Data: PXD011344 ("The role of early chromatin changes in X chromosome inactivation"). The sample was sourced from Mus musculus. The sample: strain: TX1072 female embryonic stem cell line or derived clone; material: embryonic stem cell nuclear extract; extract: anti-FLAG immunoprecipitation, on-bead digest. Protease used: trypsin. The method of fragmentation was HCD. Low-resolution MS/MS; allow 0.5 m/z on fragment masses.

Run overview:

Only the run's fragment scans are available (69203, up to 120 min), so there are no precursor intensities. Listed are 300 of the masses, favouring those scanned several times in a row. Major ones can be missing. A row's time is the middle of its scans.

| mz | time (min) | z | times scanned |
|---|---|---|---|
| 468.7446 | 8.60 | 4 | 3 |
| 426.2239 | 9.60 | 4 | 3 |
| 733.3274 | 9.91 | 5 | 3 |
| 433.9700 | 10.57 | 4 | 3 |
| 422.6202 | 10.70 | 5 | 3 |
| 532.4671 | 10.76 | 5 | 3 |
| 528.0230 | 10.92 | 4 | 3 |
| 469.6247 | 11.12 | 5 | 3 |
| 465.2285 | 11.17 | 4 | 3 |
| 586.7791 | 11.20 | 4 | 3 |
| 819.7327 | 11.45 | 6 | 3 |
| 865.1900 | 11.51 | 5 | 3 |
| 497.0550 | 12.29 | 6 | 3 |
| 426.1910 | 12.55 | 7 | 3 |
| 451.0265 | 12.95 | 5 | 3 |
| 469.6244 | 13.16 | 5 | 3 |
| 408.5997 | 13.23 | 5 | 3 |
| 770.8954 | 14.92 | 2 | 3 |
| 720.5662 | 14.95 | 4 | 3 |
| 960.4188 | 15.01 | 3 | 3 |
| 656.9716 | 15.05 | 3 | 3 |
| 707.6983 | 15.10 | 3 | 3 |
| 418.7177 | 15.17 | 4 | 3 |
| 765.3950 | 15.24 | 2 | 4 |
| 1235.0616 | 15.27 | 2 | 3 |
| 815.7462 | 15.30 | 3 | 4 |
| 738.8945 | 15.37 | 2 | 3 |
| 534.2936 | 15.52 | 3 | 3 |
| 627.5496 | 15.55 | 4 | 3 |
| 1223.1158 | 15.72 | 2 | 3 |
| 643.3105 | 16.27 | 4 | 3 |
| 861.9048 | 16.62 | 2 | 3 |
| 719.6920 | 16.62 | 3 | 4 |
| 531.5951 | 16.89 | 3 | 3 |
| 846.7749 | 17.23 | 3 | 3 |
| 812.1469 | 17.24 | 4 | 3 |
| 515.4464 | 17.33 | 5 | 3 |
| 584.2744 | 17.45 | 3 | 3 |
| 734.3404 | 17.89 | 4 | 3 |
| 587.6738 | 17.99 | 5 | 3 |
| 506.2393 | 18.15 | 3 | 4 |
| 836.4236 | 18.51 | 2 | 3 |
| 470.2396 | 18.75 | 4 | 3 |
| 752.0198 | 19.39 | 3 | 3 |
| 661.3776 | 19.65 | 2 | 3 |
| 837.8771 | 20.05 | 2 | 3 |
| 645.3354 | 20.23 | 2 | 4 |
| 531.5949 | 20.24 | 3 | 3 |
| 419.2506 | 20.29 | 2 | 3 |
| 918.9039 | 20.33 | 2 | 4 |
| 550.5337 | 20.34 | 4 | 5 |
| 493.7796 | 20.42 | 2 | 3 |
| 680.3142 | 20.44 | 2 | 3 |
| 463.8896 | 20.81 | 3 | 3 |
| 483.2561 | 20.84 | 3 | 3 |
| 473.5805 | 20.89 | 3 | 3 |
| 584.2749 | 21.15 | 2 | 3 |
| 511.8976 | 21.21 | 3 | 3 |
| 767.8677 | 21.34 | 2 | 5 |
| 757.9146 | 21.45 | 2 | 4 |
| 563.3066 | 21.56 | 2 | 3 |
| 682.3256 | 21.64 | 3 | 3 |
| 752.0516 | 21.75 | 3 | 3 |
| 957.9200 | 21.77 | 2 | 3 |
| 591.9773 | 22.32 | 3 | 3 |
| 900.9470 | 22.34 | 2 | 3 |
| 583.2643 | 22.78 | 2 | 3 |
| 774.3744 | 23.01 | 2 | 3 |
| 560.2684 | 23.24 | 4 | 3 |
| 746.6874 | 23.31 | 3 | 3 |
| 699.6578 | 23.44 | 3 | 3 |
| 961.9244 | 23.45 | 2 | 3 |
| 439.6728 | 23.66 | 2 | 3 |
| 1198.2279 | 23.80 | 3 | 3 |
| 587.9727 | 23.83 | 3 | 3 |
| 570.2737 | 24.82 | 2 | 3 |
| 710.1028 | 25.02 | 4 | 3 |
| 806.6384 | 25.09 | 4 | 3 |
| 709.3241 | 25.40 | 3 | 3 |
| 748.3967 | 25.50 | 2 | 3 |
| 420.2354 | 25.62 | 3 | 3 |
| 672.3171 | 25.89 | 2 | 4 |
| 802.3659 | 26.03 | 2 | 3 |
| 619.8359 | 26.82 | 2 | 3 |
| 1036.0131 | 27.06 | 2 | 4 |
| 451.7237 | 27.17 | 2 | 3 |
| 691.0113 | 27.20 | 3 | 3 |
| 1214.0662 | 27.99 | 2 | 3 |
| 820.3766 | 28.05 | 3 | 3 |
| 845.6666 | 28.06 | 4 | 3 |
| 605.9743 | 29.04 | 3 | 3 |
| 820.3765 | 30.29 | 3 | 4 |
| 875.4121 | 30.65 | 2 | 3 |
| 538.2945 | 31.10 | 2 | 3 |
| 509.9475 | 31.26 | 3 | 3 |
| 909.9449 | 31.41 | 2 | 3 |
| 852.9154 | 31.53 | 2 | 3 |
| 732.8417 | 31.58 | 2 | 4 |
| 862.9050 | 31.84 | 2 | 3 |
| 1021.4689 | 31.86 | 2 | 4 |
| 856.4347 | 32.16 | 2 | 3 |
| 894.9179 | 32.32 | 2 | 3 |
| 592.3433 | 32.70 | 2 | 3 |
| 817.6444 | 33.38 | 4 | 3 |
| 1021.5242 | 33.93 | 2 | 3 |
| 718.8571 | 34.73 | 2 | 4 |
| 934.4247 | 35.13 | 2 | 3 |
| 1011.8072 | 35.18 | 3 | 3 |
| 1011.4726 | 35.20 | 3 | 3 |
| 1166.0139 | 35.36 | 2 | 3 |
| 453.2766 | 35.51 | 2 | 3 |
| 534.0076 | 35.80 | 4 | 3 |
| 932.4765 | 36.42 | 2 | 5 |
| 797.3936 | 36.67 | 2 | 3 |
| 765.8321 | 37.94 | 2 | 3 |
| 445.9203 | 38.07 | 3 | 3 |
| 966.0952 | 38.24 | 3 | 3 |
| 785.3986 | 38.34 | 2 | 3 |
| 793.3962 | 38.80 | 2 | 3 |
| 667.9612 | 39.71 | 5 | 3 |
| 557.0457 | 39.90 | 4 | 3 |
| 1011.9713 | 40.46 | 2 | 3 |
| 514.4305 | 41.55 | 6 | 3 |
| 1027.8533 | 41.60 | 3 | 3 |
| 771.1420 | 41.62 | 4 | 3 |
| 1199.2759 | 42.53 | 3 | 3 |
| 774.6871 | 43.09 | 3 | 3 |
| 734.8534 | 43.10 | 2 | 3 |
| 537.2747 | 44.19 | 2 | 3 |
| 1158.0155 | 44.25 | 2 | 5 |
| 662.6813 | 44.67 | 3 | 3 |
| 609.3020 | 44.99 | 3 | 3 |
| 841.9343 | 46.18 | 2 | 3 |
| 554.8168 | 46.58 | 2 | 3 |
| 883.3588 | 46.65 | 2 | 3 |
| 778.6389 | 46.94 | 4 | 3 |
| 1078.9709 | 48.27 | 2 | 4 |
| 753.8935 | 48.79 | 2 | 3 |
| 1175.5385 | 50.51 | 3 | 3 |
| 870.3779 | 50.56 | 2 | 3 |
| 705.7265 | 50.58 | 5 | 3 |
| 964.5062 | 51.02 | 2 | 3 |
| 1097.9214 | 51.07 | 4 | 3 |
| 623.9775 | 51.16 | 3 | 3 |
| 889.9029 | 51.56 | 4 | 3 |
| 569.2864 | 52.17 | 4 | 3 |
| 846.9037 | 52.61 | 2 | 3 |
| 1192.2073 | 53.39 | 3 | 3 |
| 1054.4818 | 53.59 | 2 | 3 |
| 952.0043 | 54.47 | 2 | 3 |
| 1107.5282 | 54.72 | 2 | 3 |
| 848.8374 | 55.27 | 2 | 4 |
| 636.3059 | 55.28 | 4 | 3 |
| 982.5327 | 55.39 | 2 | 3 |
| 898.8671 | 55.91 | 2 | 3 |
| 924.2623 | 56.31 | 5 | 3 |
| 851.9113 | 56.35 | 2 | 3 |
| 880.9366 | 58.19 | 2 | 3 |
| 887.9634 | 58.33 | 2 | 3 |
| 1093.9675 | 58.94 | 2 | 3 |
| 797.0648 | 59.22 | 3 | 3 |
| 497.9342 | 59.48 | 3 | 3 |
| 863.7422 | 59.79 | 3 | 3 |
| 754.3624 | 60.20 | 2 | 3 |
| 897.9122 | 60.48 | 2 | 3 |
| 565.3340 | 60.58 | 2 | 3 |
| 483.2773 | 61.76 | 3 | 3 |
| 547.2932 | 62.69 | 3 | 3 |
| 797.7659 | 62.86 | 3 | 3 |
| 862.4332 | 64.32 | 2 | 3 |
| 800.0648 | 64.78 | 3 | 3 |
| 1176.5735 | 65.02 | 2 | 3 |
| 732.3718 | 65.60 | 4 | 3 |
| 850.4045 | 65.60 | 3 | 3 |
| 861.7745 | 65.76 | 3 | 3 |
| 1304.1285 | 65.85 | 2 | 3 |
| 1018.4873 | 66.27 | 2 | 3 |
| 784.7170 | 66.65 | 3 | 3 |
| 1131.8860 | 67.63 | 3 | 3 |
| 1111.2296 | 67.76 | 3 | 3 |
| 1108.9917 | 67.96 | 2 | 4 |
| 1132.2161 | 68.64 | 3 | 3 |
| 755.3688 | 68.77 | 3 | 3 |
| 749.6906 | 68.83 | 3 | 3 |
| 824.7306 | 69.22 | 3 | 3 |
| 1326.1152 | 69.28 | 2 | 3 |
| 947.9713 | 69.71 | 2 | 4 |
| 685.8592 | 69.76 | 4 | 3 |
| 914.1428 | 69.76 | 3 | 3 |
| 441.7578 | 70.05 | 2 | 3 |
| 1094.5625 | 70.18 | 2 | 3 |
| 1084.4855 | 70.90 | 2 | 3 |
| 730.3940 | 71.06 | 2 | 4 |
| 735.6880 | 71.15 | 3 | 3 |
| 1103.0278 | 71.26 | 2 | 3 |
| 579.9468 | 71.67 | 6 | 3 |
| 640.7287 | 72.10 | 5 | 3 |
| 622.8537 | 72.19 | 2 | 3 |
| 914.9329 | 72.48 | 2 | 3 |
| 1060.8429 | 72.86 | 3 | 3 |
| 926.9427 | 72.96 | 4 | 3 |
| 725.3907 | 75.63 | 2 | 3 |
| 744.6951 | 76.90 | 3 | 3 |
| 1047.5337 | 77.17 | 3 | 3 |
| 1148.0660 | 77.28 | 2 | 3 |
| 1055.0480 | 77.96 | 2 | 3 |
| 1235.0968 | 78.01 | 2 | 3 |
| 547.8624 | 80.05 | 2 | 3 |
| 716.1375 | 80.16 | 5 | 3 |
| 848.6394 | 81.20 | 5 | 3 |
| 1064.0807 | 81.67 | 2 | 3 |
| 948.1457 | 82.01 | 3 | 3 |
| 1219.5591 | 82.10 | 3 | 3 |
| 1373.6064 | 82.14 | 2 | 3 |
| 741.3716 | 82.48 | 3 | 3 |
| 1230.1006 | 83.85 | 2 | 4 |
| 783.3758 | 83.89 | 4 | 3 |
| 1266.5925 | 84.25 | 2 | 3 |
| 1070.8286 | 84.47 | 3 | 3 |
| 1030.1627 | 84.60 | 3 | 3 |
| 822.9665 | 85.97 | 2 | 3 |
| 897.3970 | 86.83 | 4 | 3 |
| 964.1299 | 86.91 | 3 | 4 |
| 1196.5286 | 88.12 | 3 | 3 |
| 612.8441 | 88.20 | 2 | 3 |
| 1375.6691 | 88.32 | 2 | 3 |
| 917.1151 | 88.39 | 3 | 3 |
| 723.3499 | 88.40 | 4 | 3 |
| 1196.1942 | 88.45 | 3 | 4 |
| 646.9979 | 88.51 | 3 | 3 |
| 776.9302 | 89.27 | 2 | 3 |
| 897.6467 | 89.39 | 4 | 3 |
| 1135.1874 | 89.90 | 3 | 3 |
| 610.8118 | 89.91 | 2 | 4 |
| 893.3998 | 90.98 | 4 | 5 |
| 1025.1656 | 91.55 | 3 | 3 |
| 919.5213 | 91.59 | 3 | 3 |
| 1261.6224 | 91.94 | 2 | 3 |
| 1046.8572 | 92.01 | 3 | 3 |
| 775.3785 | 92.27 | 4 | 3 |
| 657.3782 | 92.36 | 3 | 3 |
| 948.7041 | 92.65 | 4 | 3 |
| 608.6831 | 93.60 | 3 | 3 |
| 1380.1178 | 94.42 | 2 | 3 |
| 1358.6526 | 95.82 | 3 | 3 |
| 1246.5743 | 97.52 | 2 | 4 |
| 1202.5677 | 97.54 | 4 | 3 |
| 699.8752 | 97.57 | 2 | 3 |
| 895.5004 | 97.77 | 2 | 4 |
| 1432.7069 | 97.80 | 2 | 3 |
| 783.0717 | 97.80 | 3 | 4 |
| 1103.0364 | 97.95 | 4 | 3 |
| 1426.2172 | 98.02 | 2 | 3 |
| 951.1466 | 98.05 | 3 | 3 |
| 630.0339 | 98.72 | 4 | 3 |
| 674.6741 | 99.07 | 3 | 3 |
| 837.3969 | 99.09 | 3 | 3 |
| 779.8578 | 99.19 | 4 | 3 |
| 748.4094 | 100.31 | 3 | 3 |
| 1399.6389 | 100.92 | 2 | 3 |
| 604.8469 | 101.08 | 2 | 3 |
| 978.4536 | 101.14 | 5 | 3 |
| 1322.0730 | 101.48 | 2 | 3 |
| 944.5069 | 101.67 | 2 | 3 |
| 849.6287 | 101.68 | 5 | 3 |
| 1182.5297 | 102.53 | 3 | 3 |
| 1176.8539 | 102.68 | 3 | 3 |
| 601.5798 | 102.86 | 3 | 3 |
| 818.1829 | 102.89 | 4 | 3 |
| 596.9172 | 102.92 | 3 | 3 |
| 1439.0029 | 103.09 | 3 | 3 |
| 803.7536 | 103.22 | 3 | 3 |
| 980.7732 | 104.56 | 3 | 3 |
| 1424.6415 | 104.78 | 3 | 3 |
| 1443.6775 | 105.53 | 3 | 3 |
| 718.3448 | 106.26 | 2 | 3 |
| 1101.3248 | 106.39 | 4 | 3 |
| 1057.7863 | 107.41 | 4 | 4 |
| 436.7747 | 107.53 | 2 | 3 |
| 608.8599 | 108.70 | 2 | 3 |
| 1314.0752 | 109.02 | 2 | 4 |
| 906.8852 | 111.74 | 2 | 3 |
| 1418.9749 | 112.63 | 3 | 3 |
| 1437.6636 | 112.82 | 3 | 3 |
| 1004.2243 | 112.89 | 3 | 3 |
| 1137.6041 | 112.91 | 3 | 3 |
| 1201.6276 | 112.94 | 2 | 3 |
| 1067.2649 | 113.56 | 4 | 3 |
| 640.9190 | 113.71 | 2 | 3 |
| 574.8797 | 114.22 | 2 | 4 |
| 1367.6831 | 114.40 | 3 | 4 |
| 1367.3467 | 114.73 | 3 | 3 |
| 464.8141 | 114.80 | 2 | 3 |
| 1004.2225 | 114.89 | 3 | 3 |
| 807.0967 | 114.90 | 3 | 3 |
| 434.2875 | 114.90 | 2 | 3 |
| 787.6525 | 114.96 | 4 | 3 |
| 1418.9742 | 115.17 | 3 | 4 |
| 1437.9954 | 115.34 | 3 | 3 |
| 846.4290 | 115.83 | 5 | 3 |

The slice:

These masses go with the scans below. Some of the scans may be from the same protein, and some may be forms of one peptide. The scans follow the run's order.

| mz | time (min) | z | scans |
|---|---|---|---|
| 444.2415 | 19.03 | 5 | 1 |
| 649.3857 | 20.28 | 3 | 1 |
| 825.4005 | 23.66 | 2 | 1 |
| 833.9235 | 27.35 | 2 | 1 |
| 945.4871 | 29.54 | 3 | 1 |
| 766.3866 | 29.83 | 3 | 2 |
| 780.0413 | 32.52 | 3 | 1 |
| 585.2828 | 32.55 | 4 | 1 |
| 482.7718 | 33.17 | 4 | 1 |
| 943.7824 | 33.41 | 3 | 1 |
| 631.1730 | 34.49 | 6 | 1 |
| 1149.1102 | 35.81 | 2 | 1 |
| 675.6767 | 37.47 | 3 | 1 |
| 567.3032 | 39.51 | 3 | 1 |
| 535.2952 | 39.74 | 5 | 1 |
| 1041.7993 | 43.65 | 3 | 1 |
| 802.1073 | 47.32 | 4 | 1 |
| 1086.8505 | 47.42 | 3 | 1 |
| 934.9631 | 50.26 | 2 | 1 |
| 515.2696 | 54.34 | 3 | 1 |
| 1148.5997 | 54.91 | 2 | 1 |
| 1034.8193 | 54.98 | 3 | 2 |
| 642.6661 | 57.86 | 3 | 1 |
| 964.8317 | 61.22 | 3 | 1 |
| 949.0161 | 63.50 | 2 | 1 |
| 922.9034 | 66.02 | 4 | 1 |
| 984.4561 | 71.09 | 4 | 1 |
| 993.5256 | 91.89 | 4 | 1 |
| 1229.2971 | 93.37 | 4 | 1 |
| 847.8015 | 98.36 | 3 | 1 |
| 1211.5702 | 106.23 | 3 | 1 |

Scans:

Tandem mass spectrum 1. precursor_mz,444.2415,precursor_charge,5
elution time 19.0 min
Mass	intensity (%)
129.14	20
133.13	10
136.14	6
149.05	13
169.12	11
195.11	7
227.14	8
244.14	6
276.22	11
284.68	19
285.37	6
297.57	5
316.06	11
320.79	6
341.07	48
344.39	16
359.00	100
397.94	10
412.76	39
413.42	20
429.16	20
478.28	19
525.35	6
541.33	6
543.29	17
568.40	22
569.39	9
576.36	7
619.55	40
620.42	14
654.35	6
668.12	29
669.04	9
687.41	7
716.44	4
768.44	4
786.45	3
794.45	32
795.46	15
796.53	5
Matches:
- DQLRDASPPPAFKPEPPKAR	90%
Source protein: Tight junction protein 2 (Tjp2, Q9Z0U1)
Identified fragments: 227.14 b2-17, 244.14 b2, 284.68 y5^2, 397.94 y7^2, 413.42 y11^3, 478.28 y13^3, 568.40 y5, 569.39 y5 13C, 619.55 y11^2, 668.12 y12^2, 716.44 y13^2, 768.44 b7-18, 786.45 b7, 794.45 y7

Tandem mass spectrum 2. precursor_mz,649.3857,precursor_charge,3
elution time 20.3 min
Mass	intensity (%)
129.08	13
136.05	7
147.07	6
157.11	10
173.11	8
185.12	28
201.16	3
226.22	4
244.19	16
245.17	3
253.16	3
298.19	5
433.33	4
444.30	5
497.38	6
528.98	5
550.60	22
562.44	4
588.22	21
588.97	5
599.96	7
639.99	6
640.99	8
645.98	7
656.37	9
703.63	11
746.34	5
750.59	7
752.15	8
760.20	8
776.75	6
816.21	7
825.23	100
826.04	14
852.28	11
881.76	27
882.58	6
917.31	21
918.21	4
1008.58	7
Matches:
- LALPSRPGLEKKPDSLPK	90%
Source protein: Uncharacterized protein C19orf47 homolog (Q8R3Y5) (or a close relative)
Identified fragments: 129.08 y1-18, 147.07 y1, 157.11 a2, 185.12 b2, 226.22 y2-18, 244.19 y2, 298.19 b3, 444.30 y4, 550.60 y15^3, 588.22 y16^3, 656.37 y6, 752.15 b14^2, 776.75 y14^2, 825.23 y15^2, 852.28 b16^2, 881.76 y16^2, 917.31 y17^2

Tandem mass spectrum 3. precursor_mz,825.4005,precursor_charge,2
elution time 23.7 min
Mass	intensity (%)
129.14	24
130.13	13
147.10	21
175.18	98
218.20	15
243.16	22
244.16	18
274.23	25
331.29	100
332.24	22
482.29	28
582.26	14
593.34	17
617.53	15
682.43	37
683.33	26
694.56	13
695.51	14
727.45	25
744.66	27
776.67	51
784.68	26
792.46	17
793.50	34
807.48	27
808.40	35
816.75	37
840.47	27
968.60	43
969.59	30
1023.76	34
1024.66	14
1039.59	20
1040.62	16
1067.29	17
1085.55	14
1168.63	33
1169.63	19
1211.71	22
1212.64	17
Matches:
- ALEQERLQAEC[Trioxidation]GVR	90%
Source protein: Death-associated protein kinase 3 (Dapk3, O54784)
Identified fragments: 175.18 y1, 274.23 y2, 331.29 y3, 482.29 y4, 593.34 y5-18, 682.43 y6, 727.45 b6, 792.46 y7-18, 816.75 precursor-18^2, 840.47 b7, 968.60 b8, 969.59 b8 13C, 1039.59 b9, 1040.62 b9 13C, 1168.63 b10, 1169.63 b10 13C

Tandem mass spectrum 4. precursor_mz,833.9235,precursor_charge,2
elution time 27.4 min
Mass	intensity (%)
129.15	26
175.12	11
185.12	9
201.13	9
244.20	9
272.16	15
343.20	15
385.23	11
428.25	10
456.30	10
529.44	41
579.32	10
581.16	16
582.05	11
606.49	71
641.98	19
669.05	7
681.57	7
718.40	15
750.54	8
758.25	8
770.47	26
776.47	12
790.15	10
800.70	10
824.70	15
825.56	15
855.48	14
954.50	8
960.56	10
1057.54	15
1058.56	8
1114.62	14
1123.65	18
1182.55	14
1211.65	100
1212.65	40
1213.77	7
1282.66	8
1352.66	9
Matches:
- LAAEAPGPPSATASAAER	90%
Source protein: Ras association domain-containing protein 7 (Rassf7, Q9DD19)
Identified fragments: 175.12 y1, 185.12 b2, 385.23 b4, 428.25 a5 or y4-18, 456.30 b5, 529.44 y11^2, 606.49 y13^2, 641.98 y14^2, 776.47 y8, 960.56 y10, 1057.54 y11, 1058.56 y11 13C, 1114.62 y12, 1211.65 y13, 1212.65 y13 13C, 1282.66 y14

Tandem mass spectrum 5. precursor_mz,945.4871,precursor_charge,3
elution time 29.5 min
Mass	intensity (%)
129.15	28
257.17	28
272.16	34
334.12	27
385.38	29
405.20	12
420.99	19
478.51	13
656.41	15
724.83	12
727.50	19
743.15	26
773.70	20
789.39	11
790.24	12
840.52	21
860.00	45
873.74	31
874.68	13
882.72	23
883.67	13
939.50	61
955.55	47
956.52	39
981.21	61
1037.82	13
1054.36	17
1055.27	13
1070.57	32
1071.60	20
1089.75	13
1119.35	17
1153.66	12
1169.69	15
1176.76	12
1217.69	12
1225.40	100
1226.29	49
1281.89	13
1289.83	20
Matches:
- KKKPDYLPYAEDESVDDLAQQKPR as its M+1 isotope	90%
Source protein: U4/U6.U5 tri-snRNP-associated protein 1 (Sart1, Q9Z315)
Identified fragments: 129.15 b2^2, 257.17 b2, 272.16 y2, 385.38 b3, 420.99 y7^2, 478.51 y8^2, 656.41 y5, 724.83 b12^2, 727.50 y6, 789.39 b13^2, 840.52 y7, 860.00 y22^3, 882.72 b15^2, 939.50 precursor-18^3, 955.55 y8, 981.21 y17^2, 1037.82 y18^2, 1054.36 b18^2, 1070.57 y9, 1071.60 y9 13C, 1089.75 b19^2, 1119.35 y19^2, 1153.66 b20^2, 1169.69 y10, 1176.76 y20^2, 1217.69 b21^2, 1225.40 y21^2, 1281.89 b22^2

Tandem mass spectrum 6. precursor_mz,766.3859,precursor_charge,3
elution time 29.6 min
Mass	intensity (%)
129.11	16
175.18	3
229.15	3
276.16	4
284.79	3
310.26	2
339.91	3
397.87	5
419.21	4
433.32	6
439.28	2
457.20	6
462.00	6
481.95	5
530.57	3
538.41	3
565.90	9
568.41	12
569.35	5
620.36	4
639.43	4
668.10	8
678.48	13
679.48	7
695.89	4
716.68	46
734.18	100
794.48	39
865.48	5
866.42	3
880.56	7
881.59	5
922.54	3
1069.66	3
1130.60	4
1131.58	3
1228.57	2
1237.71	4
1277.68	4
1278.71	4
Compared with scan 1, the neutral mass is about 79.96 Da heavier. Recurring here: that scan's y5, y5^2, y7, y7^2, y12^2 and y13^2.
Matches:
- DQLRDAS[Phospho]PPPAFKPEPPKAR	75%
- another sequence or form	25%
Source protein: Tight junction protein 2 (Tjp2, Q9Z0U1), if the peptide is right
Identified fragments: 175.18 y1, 229.15 y2-17, 284.79 y5^2, 397.87 y7^2, 433.32 b8-98^2, 462.00 y8^2, 481.95 b9-98^2, 565.90 b11-98^2, 568.41 y5, 569.35 y5 13C, 639.43 b12-98^2, 668.10 y12^2, 716.68 y13^2, 734.18 precursor-98^3, 794.48 y7, 922.54 y8, 1069.66 y9, 1130.60 b11-98, 1131.58 b11-98 13C, 1228.57 b11, 1237.71 y11, 1277.68 b12-98, 1278.71 b12-98 13C

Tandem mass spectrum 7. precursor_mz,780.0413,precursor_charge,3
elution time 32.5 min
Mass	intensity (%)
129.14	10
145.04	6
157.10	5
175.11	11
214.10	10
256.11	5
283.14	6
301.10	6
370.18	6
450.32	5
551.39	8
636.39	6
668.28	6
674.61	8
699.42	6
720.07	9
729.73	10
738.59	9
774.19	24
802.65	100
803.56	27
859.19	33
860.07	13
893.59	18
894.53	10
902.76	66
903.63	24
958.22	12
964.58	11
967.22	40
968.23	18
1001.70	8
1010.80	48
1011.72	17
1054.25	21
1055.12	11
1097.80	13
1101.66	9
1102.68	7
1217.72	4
Matches:
- GSSSSESLGAQMDHAGTVSVFKR	99%
Source protein: Uncharacterized protein C19orf47 homolog (Q8R3Y5)
Identified fragments: 145.04 b2, 157.10 y1-18, 175.11 y1, 214.10 b3-18, 301.10 b4-18, 450.32 y3, 551.39 y10^2, 636.39 y5, 674.61 y12^2, 738.59 y13^2, 802.65 y15^2 or b17^2, 859.19 y16^2, 893.59 y8, 894.53 y8 13C, 902.76 y17^2, 958.22 y18-18^2, 964.58 y9, 967.22 y18^2, 1001.70 y19-18^2, 1010.80 y19^2, 1054.25 y20^2, 1097.80 y21^2, 1101.66 y10, 1102.68 y10 13C

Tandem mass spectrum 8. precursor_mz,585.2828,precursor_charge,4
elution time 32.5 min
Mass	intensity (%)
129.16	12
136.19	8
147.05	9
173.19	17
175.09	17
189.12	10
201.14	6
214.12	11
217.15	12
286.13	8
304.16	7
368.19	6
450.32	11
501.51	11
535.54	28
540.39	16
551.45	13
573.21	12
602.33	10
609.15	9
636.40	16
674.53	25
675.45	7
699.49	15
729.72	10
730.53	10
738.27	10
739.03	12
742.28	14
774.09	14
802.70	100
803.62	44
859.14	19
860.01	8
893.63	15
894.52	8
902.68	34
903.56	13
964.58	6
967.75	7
Same neutral mass as scan 7, at another charge and at about the same time. Shared peaks include scan 7's y5, y8, y9, y10^2, y12^2, y13^2, y16^2 and y17^2.
Matches:
- GSSSSESLGAQMDHAGTVSVFKR	99%
Source protein: Uncharacterized protein C19orf47 homolog (Q8R3Y5)
Identified fragments: 175.09 y1, 214.12 b3-18, 286.13 y2-17, 450.32 y3, 551.45 y10^2, 573.21 y16^3, 602.33 y17^3, 609.15 y11^2, 636.40 y5, 674.53 y12^2, 738.27 y13^2, 774.09 y14^2, 802.70 y15^2 or b17^2, 859.14 y16^2, 893.63 y8, 894.52 y8 13C, 902.68 y17^2, 964.58 y9

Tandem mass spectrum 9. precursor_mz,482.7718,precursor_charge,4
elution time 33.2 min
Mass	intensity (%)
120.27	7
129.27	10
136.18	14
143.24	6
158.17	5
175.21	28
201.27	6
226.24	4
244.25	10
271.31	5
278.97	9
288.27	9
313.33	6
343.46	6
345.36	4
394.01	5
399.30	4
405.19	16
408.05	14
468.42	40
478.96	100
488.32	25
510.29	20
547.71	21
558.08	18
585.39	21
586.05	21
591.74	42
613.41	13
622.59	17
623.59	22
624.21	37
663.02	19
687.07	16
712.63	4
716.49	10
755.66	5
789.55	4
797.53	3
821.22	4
Matches:
- RGVSREEIEREVSILR	99%
Source protein: Death-associated protein kinase 3 (Dapk3, O54784)
Identified fragments: 129.27 a1, 158.17 y1-17, 175.21 y1, 271.31 y2-17, 278.97 b5^2, 288.27 y2, 313.33 b3, 343.46 b6^2, 405.19 b10^3, 408.05 b7^2, 488.32 y4, 510.29 b13^3 or y12^3, 547.71 b14^3, 558.08 y9^2, 585.39 b15^3 or y15-18^3, 591.74 y15^3, 613.41 y10-18^2, 622.59 y10^2, 687.07 y11^2, 716.49 y6, 797.53 b7-17, 821.22 b14^2

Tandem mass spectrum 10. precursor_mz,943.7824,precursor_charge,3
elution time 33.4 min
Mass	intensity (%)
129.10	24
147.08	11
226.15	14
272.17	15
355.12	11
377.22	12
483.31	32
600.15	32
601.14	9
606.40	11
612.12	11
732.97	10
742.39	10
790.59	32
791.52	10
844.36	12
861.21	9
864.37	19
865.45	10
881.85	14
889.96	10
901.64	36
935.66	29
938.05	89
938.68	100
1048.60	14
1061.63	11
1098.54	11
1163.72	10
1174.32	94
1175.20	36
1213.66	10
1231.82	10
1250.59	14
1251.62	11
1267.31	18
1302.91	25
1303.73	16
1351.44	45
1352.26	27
Matches:
- KPAADPEERIDEIDGTEVEETQTEK	99%
Source protein: Zinc finger CCCH domain-containing protein 8 (Zc3h8, Q9JJ48)
Identified fragments: 129.10 y1-18, 147.08 y1, 226.15 b2, 355.12 b7^2, 377.22 y3, 483.31 b5, 606.40 y5, 612.12 b11^2, 732.97 b13^2, 742.39 b20^3, 790.59 b14^2, 864.37 y7, 865.45 y7 13C, 938.05 precursor-18^3, 1174.32 y20^2, 1231.82 y21^2, 1250.59 y11, 1251.62 y11 13C, 1267.31 y22^2, 1302.91 y23^2, 1351.44 y24^2

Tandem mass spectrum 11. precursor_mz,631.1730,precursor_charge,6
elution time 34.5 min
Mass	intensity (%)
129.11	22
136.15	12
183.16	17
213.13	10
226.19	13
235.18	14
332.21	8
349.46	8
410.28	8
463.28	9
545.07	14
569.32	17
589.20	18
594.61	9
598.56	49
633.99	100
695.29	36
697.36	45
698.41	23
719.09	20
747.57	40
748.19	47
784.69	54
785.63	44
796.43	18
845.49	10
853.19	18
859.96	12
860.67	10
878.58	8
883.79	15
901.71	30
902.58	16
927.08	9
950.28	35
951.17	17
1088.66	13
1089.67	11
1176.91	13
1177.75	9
Matches:
- HPDIYAVPIKAPKPDAGLPPHMSSRPPEPQKAPSR	90%
Source protein: Tight junction protein 2 (Tjp2, Q9Z0U1)
Identified fragments: 136.15 imm. Y, 235.18 b2, 332.21 b3-18, 349.46 b6^2, 463.28 b4, 633.99 y17^3, 697.36 b6, 698.41 b6 13C, 719.09 y13^2, 784.69 y14^2 or y22^3, 796.43 b7, 853.19 y15^2, 859.96 y24^3, 883.79 y25^3, 901.71 y16^2, 950.28 y17^2, 1088.66 y10-18, 1089.67 y10-18 13C, 1176.91 y22^2

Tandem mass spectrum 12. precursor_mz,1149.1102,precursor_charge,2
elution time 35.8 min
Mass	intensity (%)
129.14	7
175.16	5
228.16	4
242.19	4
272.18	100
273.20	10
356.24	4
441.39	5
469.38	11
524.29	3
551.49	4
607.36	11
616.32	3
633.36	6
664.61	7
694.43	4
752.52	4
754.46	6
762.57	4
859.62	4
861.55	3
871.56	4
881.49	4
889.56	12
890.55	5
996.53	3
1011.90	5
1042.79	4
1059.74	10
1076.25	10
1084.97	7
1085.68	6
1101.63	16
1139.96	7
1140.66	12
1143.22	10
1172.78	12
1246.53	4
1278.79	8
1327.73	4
Matches:
- KSREDLAAAVSVSTKFPAYEK	90%
Source protein: Tight junction protein 2 (Tjp2, Q9Z0U1)
Identified fragments: 129.14 y1-18, 607.36 y5, 616.32 b5, 754.46 y6, 871.56 b8, 1076.25 b20^2 or y20-18^2, 1084.97 y20^2

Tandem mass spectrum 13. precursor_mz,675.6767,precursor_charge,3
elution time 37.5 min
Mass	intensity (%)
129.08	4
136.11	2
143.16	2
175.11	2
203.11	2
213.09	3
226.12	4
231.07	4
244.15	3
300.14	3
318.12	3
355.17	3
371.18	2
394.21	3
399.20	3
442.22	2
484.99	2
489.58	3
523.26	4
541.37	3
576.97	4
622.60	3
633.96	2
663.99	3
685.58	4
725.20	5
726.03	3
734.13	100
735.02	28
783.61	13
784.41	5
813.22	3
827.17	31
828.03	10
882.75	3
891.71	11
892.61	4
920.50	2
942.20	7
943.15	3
Matches:
- AATESVPCNPSPLQGELRR	99%
Source protein: Uncharacterized protein C19orf47 homolog (Q8R3Y5)
Identified fragments: 143.16 b2, 175.11 y1, 226.12 b3-18, 244.15 b3, 355.17 b4-18, 442.22 b5-18, 576.97 y10^2, 633.96 y11^2, 685.58 y12^2, 734.13 y13^2, 783.61 y14^2, 827.17 y15^2, 891.71 y16^2, 942.20 y17^2

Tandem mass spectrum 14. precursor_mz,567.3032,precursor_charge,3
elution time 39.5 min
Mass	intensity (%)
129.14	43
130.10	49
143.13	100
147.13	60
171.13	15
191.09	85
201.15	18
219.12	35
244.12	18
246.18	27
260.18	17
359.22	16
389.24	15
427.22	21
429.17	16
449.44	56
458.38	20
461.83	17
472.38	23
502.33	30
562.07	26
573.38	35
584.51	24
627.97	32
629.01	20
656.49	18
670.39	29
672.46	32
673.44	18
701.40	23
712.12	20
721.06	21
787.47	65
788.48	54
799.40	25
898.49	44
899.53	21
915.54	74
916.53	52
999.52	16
Matches:
- RMTIAQSLEHSWIK	99%
Source protein: Death-associated protein kinase 3 (Dapk3, O54784)
Identified fragments: 129.14 a1 or y1-18, 147.13 y1, 260.18 y2, 389.24 b3, 429.17 y3-17, 502.33 b4, 573.38 b5, 584.51 b10^2, 627.97 b11^2, 656.49 y11^2, 670.39 y5, 701.40 b6, 721.06 b12^2, 799.40 y6, 999.52 y8

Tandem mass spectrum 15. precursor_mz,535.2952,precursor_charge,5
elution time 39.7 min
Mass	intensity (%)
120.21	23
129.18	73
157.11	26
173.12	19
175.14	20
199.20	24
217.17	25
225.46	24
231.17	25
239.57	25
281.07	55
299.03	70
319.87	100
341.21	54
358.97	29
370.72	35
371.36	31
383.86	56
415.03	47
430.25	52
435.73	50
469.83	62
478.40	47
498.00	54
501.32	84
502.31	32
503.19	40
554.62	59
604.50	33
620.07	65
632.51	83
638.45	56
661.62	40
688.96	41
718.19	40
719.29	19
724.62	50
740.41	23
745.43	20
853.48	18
Matches:
- RIAHFDLKPENIMLLDKHAASPR	99%
Source protein: Death-associated protein kinase 3 (Dapk3, O54784)
Identified fragments: 120.21 imm. F, 129.18 a1, 157.11 y1-18, 175.14 y1, 239.57 b4^2, 319.87 y6^2, 341.21 b3, 358.97 y3, 370.72 b6^2, 383.86 y7^2, 430.25 y4, 478.40 b4, 498.00 y9^2, 501.32 y5, 502.31 y5 13C, 604.50 b10^2, 620.07 y11^2, 638.45 y6, 661.62 b11^2, 718.19 b12^2, 740.41 b6, 853.48 b7

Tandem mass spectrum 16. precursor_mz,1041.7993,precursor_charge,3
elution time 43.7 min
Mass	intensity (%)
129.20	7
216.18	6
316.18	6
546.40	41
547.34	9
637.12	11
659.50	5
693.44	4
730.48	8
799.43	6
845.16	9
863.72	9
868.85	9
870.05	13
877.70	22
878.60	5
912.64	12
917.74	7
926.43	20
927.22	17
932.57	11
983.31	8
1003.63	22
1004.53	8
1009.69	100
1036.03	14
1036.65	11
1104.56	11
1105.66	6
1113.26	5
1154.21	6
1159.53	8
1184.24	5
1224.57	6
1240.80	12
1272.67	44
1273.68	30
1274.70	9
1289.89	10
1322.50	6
Matches:
- SQNREDS[Phospho]FDYSKSNLPATAGSEIPGGSTK	80%
- S[Phospho]QNREDSFDYSKSNLPATAGSEIPGGSTK	5%
- another sequence or form	15%
The doubt is over which residue is modified.
Source protein: Tight junction protein 2 (Tjp2, Q9Z0U1)
Identified fragments, assuming the first: 129.20 y1-18, 216.18 b2, 546.40 y6, 547.34 y6 13C, 637.12 y14^2, 659.50 y7, 693.44 y15^2, 730.48 b6, 799.43 b7-98, 870.05 b14^2, 877.70 b15-98^2, 932.57 y10, 983.31 y20^2, 1003.63 y11, 1004.53 y11 13C, 1036.03 precursor-18^3, 1104.56 y12, 1105.66 y12 13C, 1159.53 b9, 1184.24 b22-98^2, 1224.57 b10-98, 1240.80 b23-98^2, 1272.67 y14, 1273.68 y14 13C, 1289.89 b23^2, 1322.50 b10

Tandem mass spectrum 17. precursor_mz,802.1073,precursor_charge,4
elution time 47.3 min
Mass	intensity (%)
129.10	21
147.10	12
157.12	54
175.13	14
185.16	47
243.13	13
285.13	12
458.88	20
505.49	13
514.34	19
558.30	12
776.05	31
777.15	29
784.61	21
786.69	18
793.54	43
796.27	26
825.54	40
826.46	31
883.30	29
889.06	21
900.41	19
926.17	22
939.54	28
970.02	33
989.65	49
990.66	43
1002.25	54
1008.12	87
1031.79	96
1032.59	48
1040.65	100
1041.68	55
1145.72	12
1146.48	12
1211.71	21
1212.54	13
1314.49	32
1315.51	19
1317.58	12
Matches:
- LADNQNKDQVTTLDVHVCD[Dehydrated]CEGTVNNCM[Oxidation]K	30%
- LADNQNKDQVTTLDVHVCDCE[Dehydrated]GTVNNCM[Oxidation]K	30%
- LADNQNKDQVTTLDVHVCDCEGT[Dehydrated]VNNCM[Oxidation]K	20%
- another sequence or form	20%
The doubt is over which residue is modified.
Source protein: Cadherin-1 (Cdh1, P09803), if the peptide is right
Identified fragments, assuming the first: 147.10 y1, 157.12 a2, 185.16 b2, 514.34 b9^2 or a5, 776.05 y14^2, 784.61 b7, 825.54 y7, 889.06 y24^3, 939.54 y17^2, 1008.12 y27^3, 1031.79 y28^3 or y19-18^2, 1040.65 y19^2, 1211.71 y11 or y22^2, 1314.49 y12, 1315.51 y12 13C

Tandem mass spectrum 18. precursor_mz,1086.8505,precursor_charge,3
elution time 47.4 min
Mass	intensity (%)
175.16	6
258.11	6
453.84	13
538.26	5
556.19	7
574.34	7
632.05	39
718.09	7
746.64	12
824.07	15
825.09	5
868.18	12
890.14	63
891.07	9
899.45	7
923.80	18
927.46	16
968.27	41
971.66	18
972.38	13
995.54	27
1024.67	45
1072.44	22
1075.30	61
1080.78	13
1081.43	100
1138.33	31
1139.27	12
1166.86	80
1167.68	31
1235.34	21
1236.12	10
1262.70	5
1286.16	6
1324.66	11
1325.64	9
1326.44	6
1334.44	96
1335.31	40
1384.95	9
Matches:
- STSAGSTPTHGPQDSLSGVGGDVQEAFAQGTRR	90%
Source protein: Dystrobrevin beta (Dtnb, O70585)
Identified fragments: 175.16 y1, 258.11 b3-18, 453.84 y8^2, 574.34 b7-18, 632.05 y11^2, 718.09 y13^2, 746.64 y14^2, 824.07 y24^3, 868.18 y17^2, 890.14 y26^3, 899.45 a10, 923.80 y27^3, 927.46 b10, 968.27 y19^2, 971.66 y29^3, 995.54 y30^3, 1081.43 b12, 1138.33 y22^2, 1166.86 y23^2, 1235.34 y24^2, 1262.70 y11, 1324.66 b14, 1325.64 b14 13C, 1334.44 y26^2, 1384.95 y27^2

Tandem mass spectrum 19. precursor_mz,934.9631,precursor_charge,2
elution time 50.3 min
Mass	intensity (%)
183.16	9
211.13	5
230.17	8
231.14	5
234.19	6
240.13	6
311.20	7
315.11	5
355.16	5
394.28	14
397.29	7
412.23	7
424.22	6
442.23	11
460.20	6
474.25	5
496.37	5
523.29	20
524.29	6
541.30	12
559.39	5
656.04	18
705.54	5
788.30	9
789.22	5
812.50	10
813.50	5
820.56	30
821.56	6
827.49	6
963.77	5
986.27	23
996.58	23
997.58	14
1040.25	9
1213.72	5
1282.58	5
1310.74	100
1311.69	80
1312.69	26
Matches:
- AATESVPCNPSPLQGELR	90%
Source protein: Uncharacterized protein C19orf47 homolog (Q8R3Y5)
Identified fragments: 355.16 b4-18, 442.23 b5-18, 460.20 b5, 474.25 y4, 541.30 b6-18, 559.39 b6, 656.04 y12^2, 705.54 y13^2, 812.50 y7, 996.58 y9, 997.58 y9 13C, 1213.72 y11, 1310.74 y12, 1311.69 y12 13C

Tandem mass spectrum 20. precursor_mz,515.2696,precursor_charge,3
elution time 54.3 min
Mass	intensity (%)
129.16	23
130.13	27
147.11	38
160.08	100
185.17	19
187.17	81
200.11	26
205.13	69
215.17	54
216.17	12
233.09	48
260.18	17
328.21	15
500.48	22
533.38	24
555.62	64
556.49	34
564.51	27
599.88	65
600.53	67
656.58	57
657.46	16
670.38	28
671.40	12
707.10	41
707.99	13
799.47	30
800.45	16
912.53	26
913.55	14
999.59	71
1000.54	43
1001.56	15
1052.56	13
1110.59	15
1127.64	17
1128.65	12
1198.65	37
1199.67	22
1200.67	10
Relative to scan 14, the neutral mass is about 156.10 Da lighter. Shared peaks include that scan's y1, y2, y5, y6, y8 and y11^2. Moved by the same mass: scan 14's b3 to 233.09 (b2 here).
Matches:
- MTIAQSLEHSWIK	99%
Source protein: Death-associated protein kinase 3 (Dapk3, O54784)
Identified fragments: 129.16 y1-18, 130.13 y1-17, 147.11 y1, 205.13 a2, 233.09 b2, 260.18 y2, 328.21 b3-18, 500.48 y8^2, 533.38 y4, 564.51 y9^2, 599.88 y10^2, 656.58 y11^2, 670.38 y5, 671.40 y5 13C, 707.10 y12^2, 799.47 y6, 800.45 y6 13C, 912.53 y7, 913.55 y7 13C, 999.59 y8, 1000.54 y8 13C, 1110.59 y9-17, 1127.64 y9, 1128.65 y9 13C, 1198.65 y10, 1199.67 y10 13C

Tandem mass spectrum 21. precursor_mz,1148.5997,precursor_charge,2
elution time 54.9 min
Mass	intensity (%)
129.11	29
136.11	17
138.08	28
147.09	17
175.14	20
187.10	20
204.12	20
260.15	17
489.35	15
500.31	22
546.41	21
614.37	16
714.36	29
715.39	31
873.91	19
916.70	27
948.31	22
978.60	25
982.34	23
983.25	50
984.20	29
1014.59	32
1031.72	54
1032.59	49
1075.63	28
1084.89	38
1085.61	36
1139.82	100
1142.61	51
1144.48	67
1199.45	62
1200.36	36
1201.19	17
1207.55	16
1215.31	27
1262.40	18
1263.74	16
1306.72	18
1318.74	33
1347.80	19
Matches:
- IVAAETDRLSYVGNNFGTGALK	90%
Source protein: DNA-directed RNA polymerase I subunit RPA49 (Polr1e, Q8K202)
Identified fragments: 129.11 y1-18, 136.11 imm. Y, 147.09 y1, 260.15 y2, 489.35 y5, 546.41 y6, 978.60 y10, 1075.63 b21^2, 1139.82 precursor-18^2, 1318.74 b12, 1347.80 a13

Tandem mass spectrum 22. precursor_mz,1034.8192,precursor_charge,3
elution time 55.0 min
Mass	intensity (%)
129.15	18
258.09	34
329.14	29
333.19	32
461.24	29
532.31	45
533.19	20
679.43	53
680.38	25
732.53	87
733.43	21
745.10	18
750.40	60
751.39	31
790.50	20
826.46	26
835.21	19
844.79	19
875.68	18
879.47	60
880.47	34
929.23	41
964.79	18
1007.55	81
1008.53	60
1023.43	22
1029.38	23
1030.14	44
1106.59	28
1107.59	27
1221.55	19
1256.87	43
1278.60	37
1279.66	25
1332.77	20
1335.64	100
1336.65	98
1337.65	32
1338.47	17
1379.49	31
Matches:
- STSAGSTPTHGPQDSLSGVGGDVQEAFAQGTR	90%
Source protein: Dystrobrevin beta (Dtnb, O70585)
Identified fragments: 258.09 b3-18, 329.14 b4-18, 333.19 y3, 461.24 y4, 532.31 y5, 533.19 y5 13C, 679.43 y6, 680.38 y6 13C, 750.40 y7, 751.39 y7 13C, 835.21 b18^2, 875.68 b19-18^2, 879.47 y8, 880.47 y8 13C, 1007.55 y9, 1008.53 y9 13C, 1106.59 y10, 1221.55 y11, 1278.60 y12, 1279.66 y12 13C, 1335.64 y13, 1336.65 y13 13C

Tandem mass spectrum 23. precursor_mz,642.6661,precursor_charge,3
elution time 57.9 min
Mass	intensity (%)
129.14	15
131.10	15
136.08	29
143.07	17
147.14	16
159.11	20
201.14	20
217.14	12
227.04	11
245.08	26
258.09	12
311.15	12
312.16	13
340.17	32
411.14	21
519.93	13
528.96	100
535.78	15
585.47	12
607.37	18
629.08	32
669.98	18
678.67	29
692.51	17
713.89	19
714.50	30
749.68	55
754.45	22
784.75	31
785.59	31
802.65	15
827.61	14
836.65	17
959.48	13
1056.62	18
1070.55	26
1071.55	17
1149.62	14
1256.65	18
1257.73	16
Against scan 12, this peptide measures about 371.23 Da lighter. Shared peaks include scan 12's y5 and y6. Shifted by that mass: that scan's b5 to 245.08 (b2 here).
Matches:
- EDLAAAVSVSTKFPAYEK	99%
Source protein: Tight junction protein 2 (Tjp2, Q9Z0U1)
Identified fragments: 129.14 y1-18, 136.08 imm. Y, 147.14 y1, 217.14 a2, 227.04 b2-18, 245.08 b2, 258.09 y2-18, 340.17 b3-18, 411.14 b4-18, 535.78 y9^2, 585.47 y10^2, 607.37 y5, 629.08 y11^2, 678.67 y12^2, 713.89 y13^2, 749.68 y14^2, 754.45 y6, 784.75 y15^2, 1070.55 y9, 1071.55 y9 13C, 1256.65 y11, 1257.73 y11 13C

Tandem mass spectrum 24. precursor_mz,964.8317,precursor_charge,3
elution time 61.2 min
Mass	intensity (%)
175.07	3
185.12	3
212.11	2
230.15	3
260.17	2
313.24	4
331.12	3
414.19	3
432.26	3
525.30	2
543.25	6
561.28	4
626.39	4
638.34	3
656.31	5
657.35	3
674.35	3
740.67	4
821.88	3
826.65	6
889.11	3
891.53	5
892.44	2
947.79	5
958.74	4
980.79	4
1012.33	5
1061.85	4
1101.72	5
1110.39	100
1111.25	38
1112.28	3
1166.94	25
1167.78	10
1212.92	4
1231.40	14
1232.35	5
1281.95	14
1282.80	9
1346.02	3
Matches:
- TTQTELPVENQPRPTAGDEMAPVGILK	90%
Source protein: KN motif and ankyrin repeat domain-containing protein 3 (Kank3, Q9Z1P7)
Identified fragments: 175.07 a2, 185.12 b2-18, 260.17 y2, 313.24 b3-18, 331.12 b3, 414.19 b4-18, 432.26 b4, 543.25 b5-18, 561.28 b5, 626.39 y6, 656.31 b6-18, 674.35 b6, 826.65 y16^2, 947.79 y18^2, 1012.33 y19^2, 1061.85 y20^2, 1110.39 y21^2, 1166.94 y22^2, 1231.40 y23^2, 1281.95 y24^2, 1346.02 y25^2

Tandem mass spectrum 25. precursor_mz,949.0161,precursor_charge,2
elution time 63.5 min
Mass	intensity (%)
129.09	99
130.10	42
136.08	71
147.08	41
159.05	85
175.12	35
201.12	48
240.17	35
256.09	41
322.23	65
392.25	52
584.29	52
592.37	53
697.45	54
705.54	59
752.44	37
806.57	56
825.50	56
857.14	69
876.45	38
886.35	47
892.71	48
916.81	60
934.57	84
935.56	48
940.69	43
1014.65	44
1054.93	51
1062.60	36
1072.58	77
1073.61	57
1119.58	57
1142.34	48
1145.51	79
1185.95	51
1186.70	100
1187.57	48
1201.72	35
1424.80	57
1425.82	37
Matches:
- IAHFDLKPENIMLLDK	99%
Source protein: Death-associated protein kinase 3 (Dapk3, O54784) (or a close relative)
Identified fragments: 129.09 y1-18, 147.08 y1, 322.23 b3, 584.29 b5, 697.45 b6, 705.54 b12^2, 825.50 b7, 857.14 y14^2, 892.71 y15^2, 1072.58 y9, 1073.61 y9 13C

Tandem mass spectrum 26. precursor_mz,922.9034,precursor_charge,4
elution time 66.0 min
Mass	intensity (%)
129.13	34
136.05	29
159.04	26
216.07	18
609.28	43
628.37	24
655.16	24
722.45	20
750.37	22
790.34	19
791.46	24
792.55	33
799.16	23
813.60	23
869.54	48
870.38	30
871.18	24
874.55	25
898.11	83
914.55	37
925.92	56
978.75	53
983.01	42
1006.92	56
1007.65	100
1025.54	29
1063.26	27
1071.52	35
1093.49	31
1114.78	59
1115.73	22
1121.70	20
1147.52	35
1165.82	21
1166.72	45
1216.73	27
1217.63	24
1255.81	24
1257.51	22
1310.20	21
Matches:
- SKDYDPYSDGETCSQGSEDNFDKELQQYIQAK	90%
Source protein: Zinc finger CCCH domain-containing protein 8 (Zc3h8, Q9JJ48)
Identified fragments: 129.13 y1-18, 136.05 imm. Y, 216.07 b2, 609.28 b5, 750.37 y6, 869.54 b7, 870.38 b7 13C, 978.75 y16^2, 1006.92 y17^2, 1071.52 b9, 1114.78 y19^2, 1216.73 y21^2, 1257.51 b11

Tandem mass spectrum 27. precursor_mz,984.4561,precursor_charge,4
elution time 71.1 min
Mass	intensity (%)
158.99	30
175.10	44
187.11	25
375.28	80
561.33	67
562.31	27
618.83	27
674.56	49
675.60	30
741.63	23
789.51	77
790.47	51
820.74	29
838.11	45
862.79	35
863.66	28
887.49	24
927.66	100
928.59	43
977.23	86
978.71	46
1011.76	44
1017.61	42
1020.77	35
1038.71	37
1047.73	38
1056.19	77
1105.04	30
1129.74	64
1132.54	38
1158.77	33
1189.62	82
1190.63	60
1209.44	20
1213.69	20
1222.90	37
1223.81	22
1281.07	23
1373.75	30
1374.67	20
Matches:
- NLHTHHFPSPLSNNQEVSAFGEDGEGDDLDLWTVR as its M+1 isotope	45%
- NLHTHHFPSPLSNNQ[Deamidated]EVSAFGEDGEGDDLDLWTVR	15%
- NLHTHHFPSPLSNN[Deamidated]QEVSAFGEDGEGDDLDLWTVR	15%
- NLHTHHFPSPLSN[Deamidated]NQEVSAFGEDGEGDDLDLWTVR	10%
- another sequence or form	15%
Source protein: Stromal cell-derived factor 2-like protein 1 (Sdf2l1, Q9ESP1), if the peptide is right
Identified fragments, assuming the first: 158.99 imm. W, 175.10 y1, 375.28 y3, 561.33 y4, 562.31 y4 13C, 674.56 y5, 789.51 y6, 790.47 y6 13C, 887.49 b7, 927.66 b16^2, 977.23 b17^2, 1011.76 b28^3 or b18-18^2, 1017.61 y8, 1020.77 b18^2, 1056.19 b19^2, 1129.74 b20^2, 1132.54 y9, 1189.62 y10, 1190.63 y10 13C, 1213.69 b22-18^2, 1222.90 b22^2

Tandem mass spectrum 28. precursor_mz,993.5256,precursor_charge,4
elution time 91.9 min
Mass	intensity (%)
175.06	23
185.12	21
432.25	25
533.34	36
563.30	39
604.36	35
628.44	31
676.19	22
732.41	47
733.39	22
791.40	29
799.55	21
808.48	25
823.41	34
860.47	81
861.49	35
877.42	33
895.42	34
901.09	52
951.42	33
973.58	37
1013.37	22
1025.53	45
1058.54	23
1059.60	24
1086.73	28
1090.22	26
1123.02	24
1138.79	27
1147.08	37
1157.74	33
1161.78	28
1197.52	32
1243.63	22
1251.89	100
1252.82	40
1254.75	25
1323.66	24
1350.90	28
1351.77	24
Matches:
- LKENDQILAINDTPLDQN[Deamidated]ISHQQAIALLQQATGSLR	30%
- LKENDQILAINDTPLDQ[Deamidated]NISHQQAIALLQQATGSLR	25%
- LKENDQILAINDTPLDQNISHQQ[Deamidated]AIALLQQATGSLR	15%
- LKENDQILAINDTPLDQNISHQ[Deamidated]QAIALLQQATGSLR	15%
- another sequence or form	15%
The doubt is over which residue is modified.
Source protein: InaD-like protein (Patj, Q63ZW7)
Identified fragments, assuming the first: 175.06 y1, 432.25 y4, 533.34 y5, 604.36 y6, 732.41 y7, 733.39 y7 13C, 799.55 y15^2, 860.47 y8, 861.49 y8 13C, 973.58 y9, 1025.53 b9 or y19^2, 1086.73 y10, 1138.79 b10 or y21-17^2, 1147.08 y21^2 or b31^3, 1157.74 y11, 1251.89 b22^2

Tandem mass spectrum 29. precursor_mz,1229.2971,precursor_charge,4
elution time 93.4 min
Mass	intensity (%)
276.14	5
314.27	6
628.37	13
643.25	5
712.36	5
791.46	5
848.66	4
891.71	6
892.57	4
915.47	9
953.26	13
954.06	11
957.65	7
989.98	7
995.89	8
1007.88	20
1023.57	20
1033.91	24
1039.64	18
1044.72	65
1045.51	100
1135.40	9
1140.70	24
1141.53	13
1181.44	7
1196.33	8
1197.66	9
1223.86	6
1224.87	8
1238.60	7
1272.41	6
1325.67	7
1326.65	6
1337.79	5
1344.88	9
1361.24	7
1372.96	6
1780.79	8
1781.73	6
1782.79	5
Matches: no peptide assigned

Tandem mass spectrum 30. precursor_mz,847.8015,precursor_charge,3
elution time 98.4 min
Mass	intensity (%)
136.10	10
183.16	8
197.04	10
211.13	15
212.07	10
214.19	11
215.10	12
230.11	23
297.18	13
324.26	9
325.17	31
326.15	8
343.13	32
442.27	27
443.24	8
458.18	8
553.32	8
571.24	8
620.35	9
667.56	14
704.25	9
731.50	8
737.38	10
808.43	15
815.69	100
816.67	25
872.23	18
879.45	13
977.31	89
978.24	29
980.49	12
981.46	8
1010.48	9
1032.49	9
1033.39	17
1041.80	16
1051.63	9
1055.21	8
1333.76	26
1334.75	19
Matches:
- KTLVIIEKTYSLLLDVEDYER as its M+1 isotope	45%
- ITKVLNMKPPEILSMIEEAAGTR	5%
- another sequence or form	50%
The evidence is split between these peptides.
Identified fragments, assuming the first: 136.10 imm. Y, 230.11 b2, 325.17 b3-18, 343.13 b3, 442.27 b4, 443.24 b4 13C, 808.43 y13^2 or b14^2, 872.23 y14^2, 980.49 b17^2

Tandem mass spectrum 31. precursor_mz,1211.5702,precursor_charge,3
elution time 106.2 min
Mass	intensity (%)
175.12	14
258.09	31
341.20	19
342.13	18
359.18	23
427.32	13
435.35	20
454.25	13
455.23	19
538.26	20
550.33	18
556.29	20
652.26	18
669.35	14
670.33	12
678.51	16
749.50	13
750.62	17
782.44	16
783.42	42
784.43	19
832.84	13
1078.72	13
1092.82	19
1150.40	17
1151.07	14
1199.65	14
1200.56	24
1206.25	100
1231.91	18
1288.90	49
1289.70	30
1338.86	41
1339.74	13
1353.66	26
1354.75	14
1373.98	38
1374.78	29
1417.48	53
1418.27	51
Matches:
- QETLTNISAVNYDFDEEYFSSTSELAKDFIR	99%
Source protein: Death-associated protein kinase 3 (Dapk3, O54784)
Identified fragments: 175.12 y1, 258.09 b2, 341.20 b3-18, 359.18 b3, 435.35 y3, 454.25 b4-18, 455.23 b4-17, 550.33 y4, 556.29 b5-17, 669.35 b6-18, 678.51 y5, 749.50 y6, 782.44 b7-18, 783.42 b7-17, 784.43 b7-17 13C, 1078.72 y9, 1092.82 y18^2, 1150.40 y19^2, 1231.91 y20^2, 1288.90 y21^2, 1353.66 y12, 1354.75 y12 13C, 1373.98 y23^2, 1417.48 y24^2

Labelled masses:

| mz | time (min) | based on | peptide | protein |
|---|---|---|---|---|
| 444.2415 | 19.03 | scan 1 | DQLRDASPPPAFKPEPPKAR | Tjp2 |
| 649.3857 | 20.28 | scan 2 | LALPSRPGLEKKPDSLPK | Uncharacterized protein C19orf47 homolog (Q8R3Y5) (or a close relative) |
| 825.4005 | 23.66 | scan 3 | ALEQERLQAEC[Trioxidation]GVR | Dapk3 |
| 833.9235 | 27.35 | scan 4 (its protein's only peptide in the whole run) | LAAEAPGPPSATASAAER | Rassf7 (rests on one peptide) |
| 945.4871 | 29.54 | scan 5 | KKKPDYLPYAEDESVDDLAQQKPR as its M+1 isotope | Sart1 |
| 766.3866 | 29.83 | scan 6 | DQLRDAS[Phospho]PPPAFKPEPPKAR (uncertain) | Tjp2, if the peptide is right |
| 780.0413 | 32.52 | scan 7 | GSSSSESLGAQMDHAGTVSVFKR | Uncharacterized protein C19orf47 homolog (Q8R3Y5) |
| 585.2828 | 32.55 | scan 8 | GSSSSESLGAQMDHAGTVSVFKR | Uncharacterized protein C19orf47 homolog (Q8R3Y5) |
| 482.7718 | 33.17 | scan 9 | RGVSREEIEREVSILR | Dapk3 |
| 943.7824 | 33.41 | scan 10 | KPAADPEERIDEIDGTEVEETQTEK | Zc3h8 |
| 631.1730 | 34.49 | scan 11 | HPDIYAVPIKAPKPDAGLPPHMSSRPPEPQKAPSR | Tjp2 |
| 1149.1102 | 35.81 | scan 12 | KSREDLAAAVSVSTKFPAYEK | Tjp2 |
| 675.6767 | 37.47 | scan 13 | AATESVPCNPSPLQGELRR | Uncharacterized protein C19orf47 homolog (Q8R3Y5) |
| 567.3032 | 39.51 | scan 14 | RMTIAQSLEHSWIK | Dapk3 |
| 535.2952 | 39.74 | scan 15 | RIAHFDLKPENIMLLDKHAASPR | Dapk3 |
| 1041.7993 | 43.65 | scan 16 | SQNREDS[Phospho]FDYSKSNLPATAGSEIPGGSTK (site uncertain) | Tjp2 |
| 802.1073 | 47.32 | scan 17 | LADNQNKDQVTTLDVHVCD[Dehydrated]CEGTVNNCM[Oxidation]K (only a guess) | Cdh1, if the peptide is right |
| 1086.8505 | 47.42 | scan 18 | STSAGSTPTHGPQDSLSGVGGDVQEAFAQGTRR | Dtnb |
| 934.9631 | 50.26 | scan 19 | AATESVPCNPSPLQGELR | Uncharacterized protein C19orf47 homolog (Q8R3Y5) |
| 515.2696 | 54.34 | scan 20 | MTIAQSLEHSWIK | Dapk3 |
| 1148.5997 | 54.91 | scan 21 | IVAAETDRLSYVGNNFGTGALK | Polr1e |
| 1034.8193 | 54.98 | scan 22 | STSAGSTPTHGPQDSLSGVGGDVQEAFAQGTR | Dtnb |
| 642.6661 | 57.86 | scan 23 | EDLAAAVSVSTKFPAYEK | Tjp2 |
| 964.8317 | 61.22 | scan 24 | TTQTELPVENQPRPTAGDEMAPVGILK | Kank3 |
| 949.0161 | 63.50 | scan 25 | IAHFDLKPENIMLLDK | Dapk3 (or a close relative) |
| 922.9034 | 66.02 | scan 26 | SKDYDPYSDGETCSQGSEDNFDKELQQYIQAK | Zc3h8 |
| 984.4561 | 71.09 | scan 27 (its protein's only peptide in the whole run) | NLHTHHFPSPLSNNQEVSAFGEDGEGDDLDLWTVR as its M+1 isotope (only a guess) | Sdf2l1, if the peptide is right (rests on one peptide) |
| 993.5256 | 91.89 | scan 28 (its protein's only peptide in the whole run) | LKENDQILAINDTPLDQN[Deamidated]ISHQQAIALLQQATGSLR (site uncertain) | Patj (rests on one peptide) |
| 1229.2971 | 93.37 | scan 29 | unassigned | - |
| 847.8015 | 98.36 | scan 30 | KTLVIIEKTYSLLLDVEDYER as its M+1 isotope (only a guess) | - |
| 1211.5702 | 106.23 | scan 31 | QETLTNISAVNYDFDEEYFSSTSELAKDFIR | Dapk3 |

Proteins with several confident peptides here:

- Scans 1, 11, 12, 16 and 23: 5 peptides of Tight junction protein 2 (Tjp2, Q9Z0U1). These scans cover residues 683-703, 962-1010 and 1091-1125 of its 1167 residues. Scan 6 may belong here too.
- Scans 2, 7, 8, 13 and 19: 4 peptides of Uncharacterized protein C19orf47 homolog (Q8R3Y5). These scans cover residues 105-123, 323-340 and 385-407 of its 413 residues. 1 of the peptides could also come from a close relative.
- Scans 3, 9, 14, 15, 20, 25 and 31: 7 peptides of Death-associated protein kinase 3 (Dapk3, O54784). These scans cover residues 54-69, 134-156, 223-253, 263-276 and 435-448 of its 448 residues. 1 of the peptides could also come from a close relative.
- Scans 10 and 26: 2 peptides of Zinc finger CCCH domain-containing protein 8 (Zc3h8, Q9JJ48). These scans cover residues 18-42 and 78-109 of its 305 residues.
- Scans 18 and 22: 2 peptides of Dystrobrevin beta (Dtnb, O70585). These scans cover residues 543-575 of its 659 residues.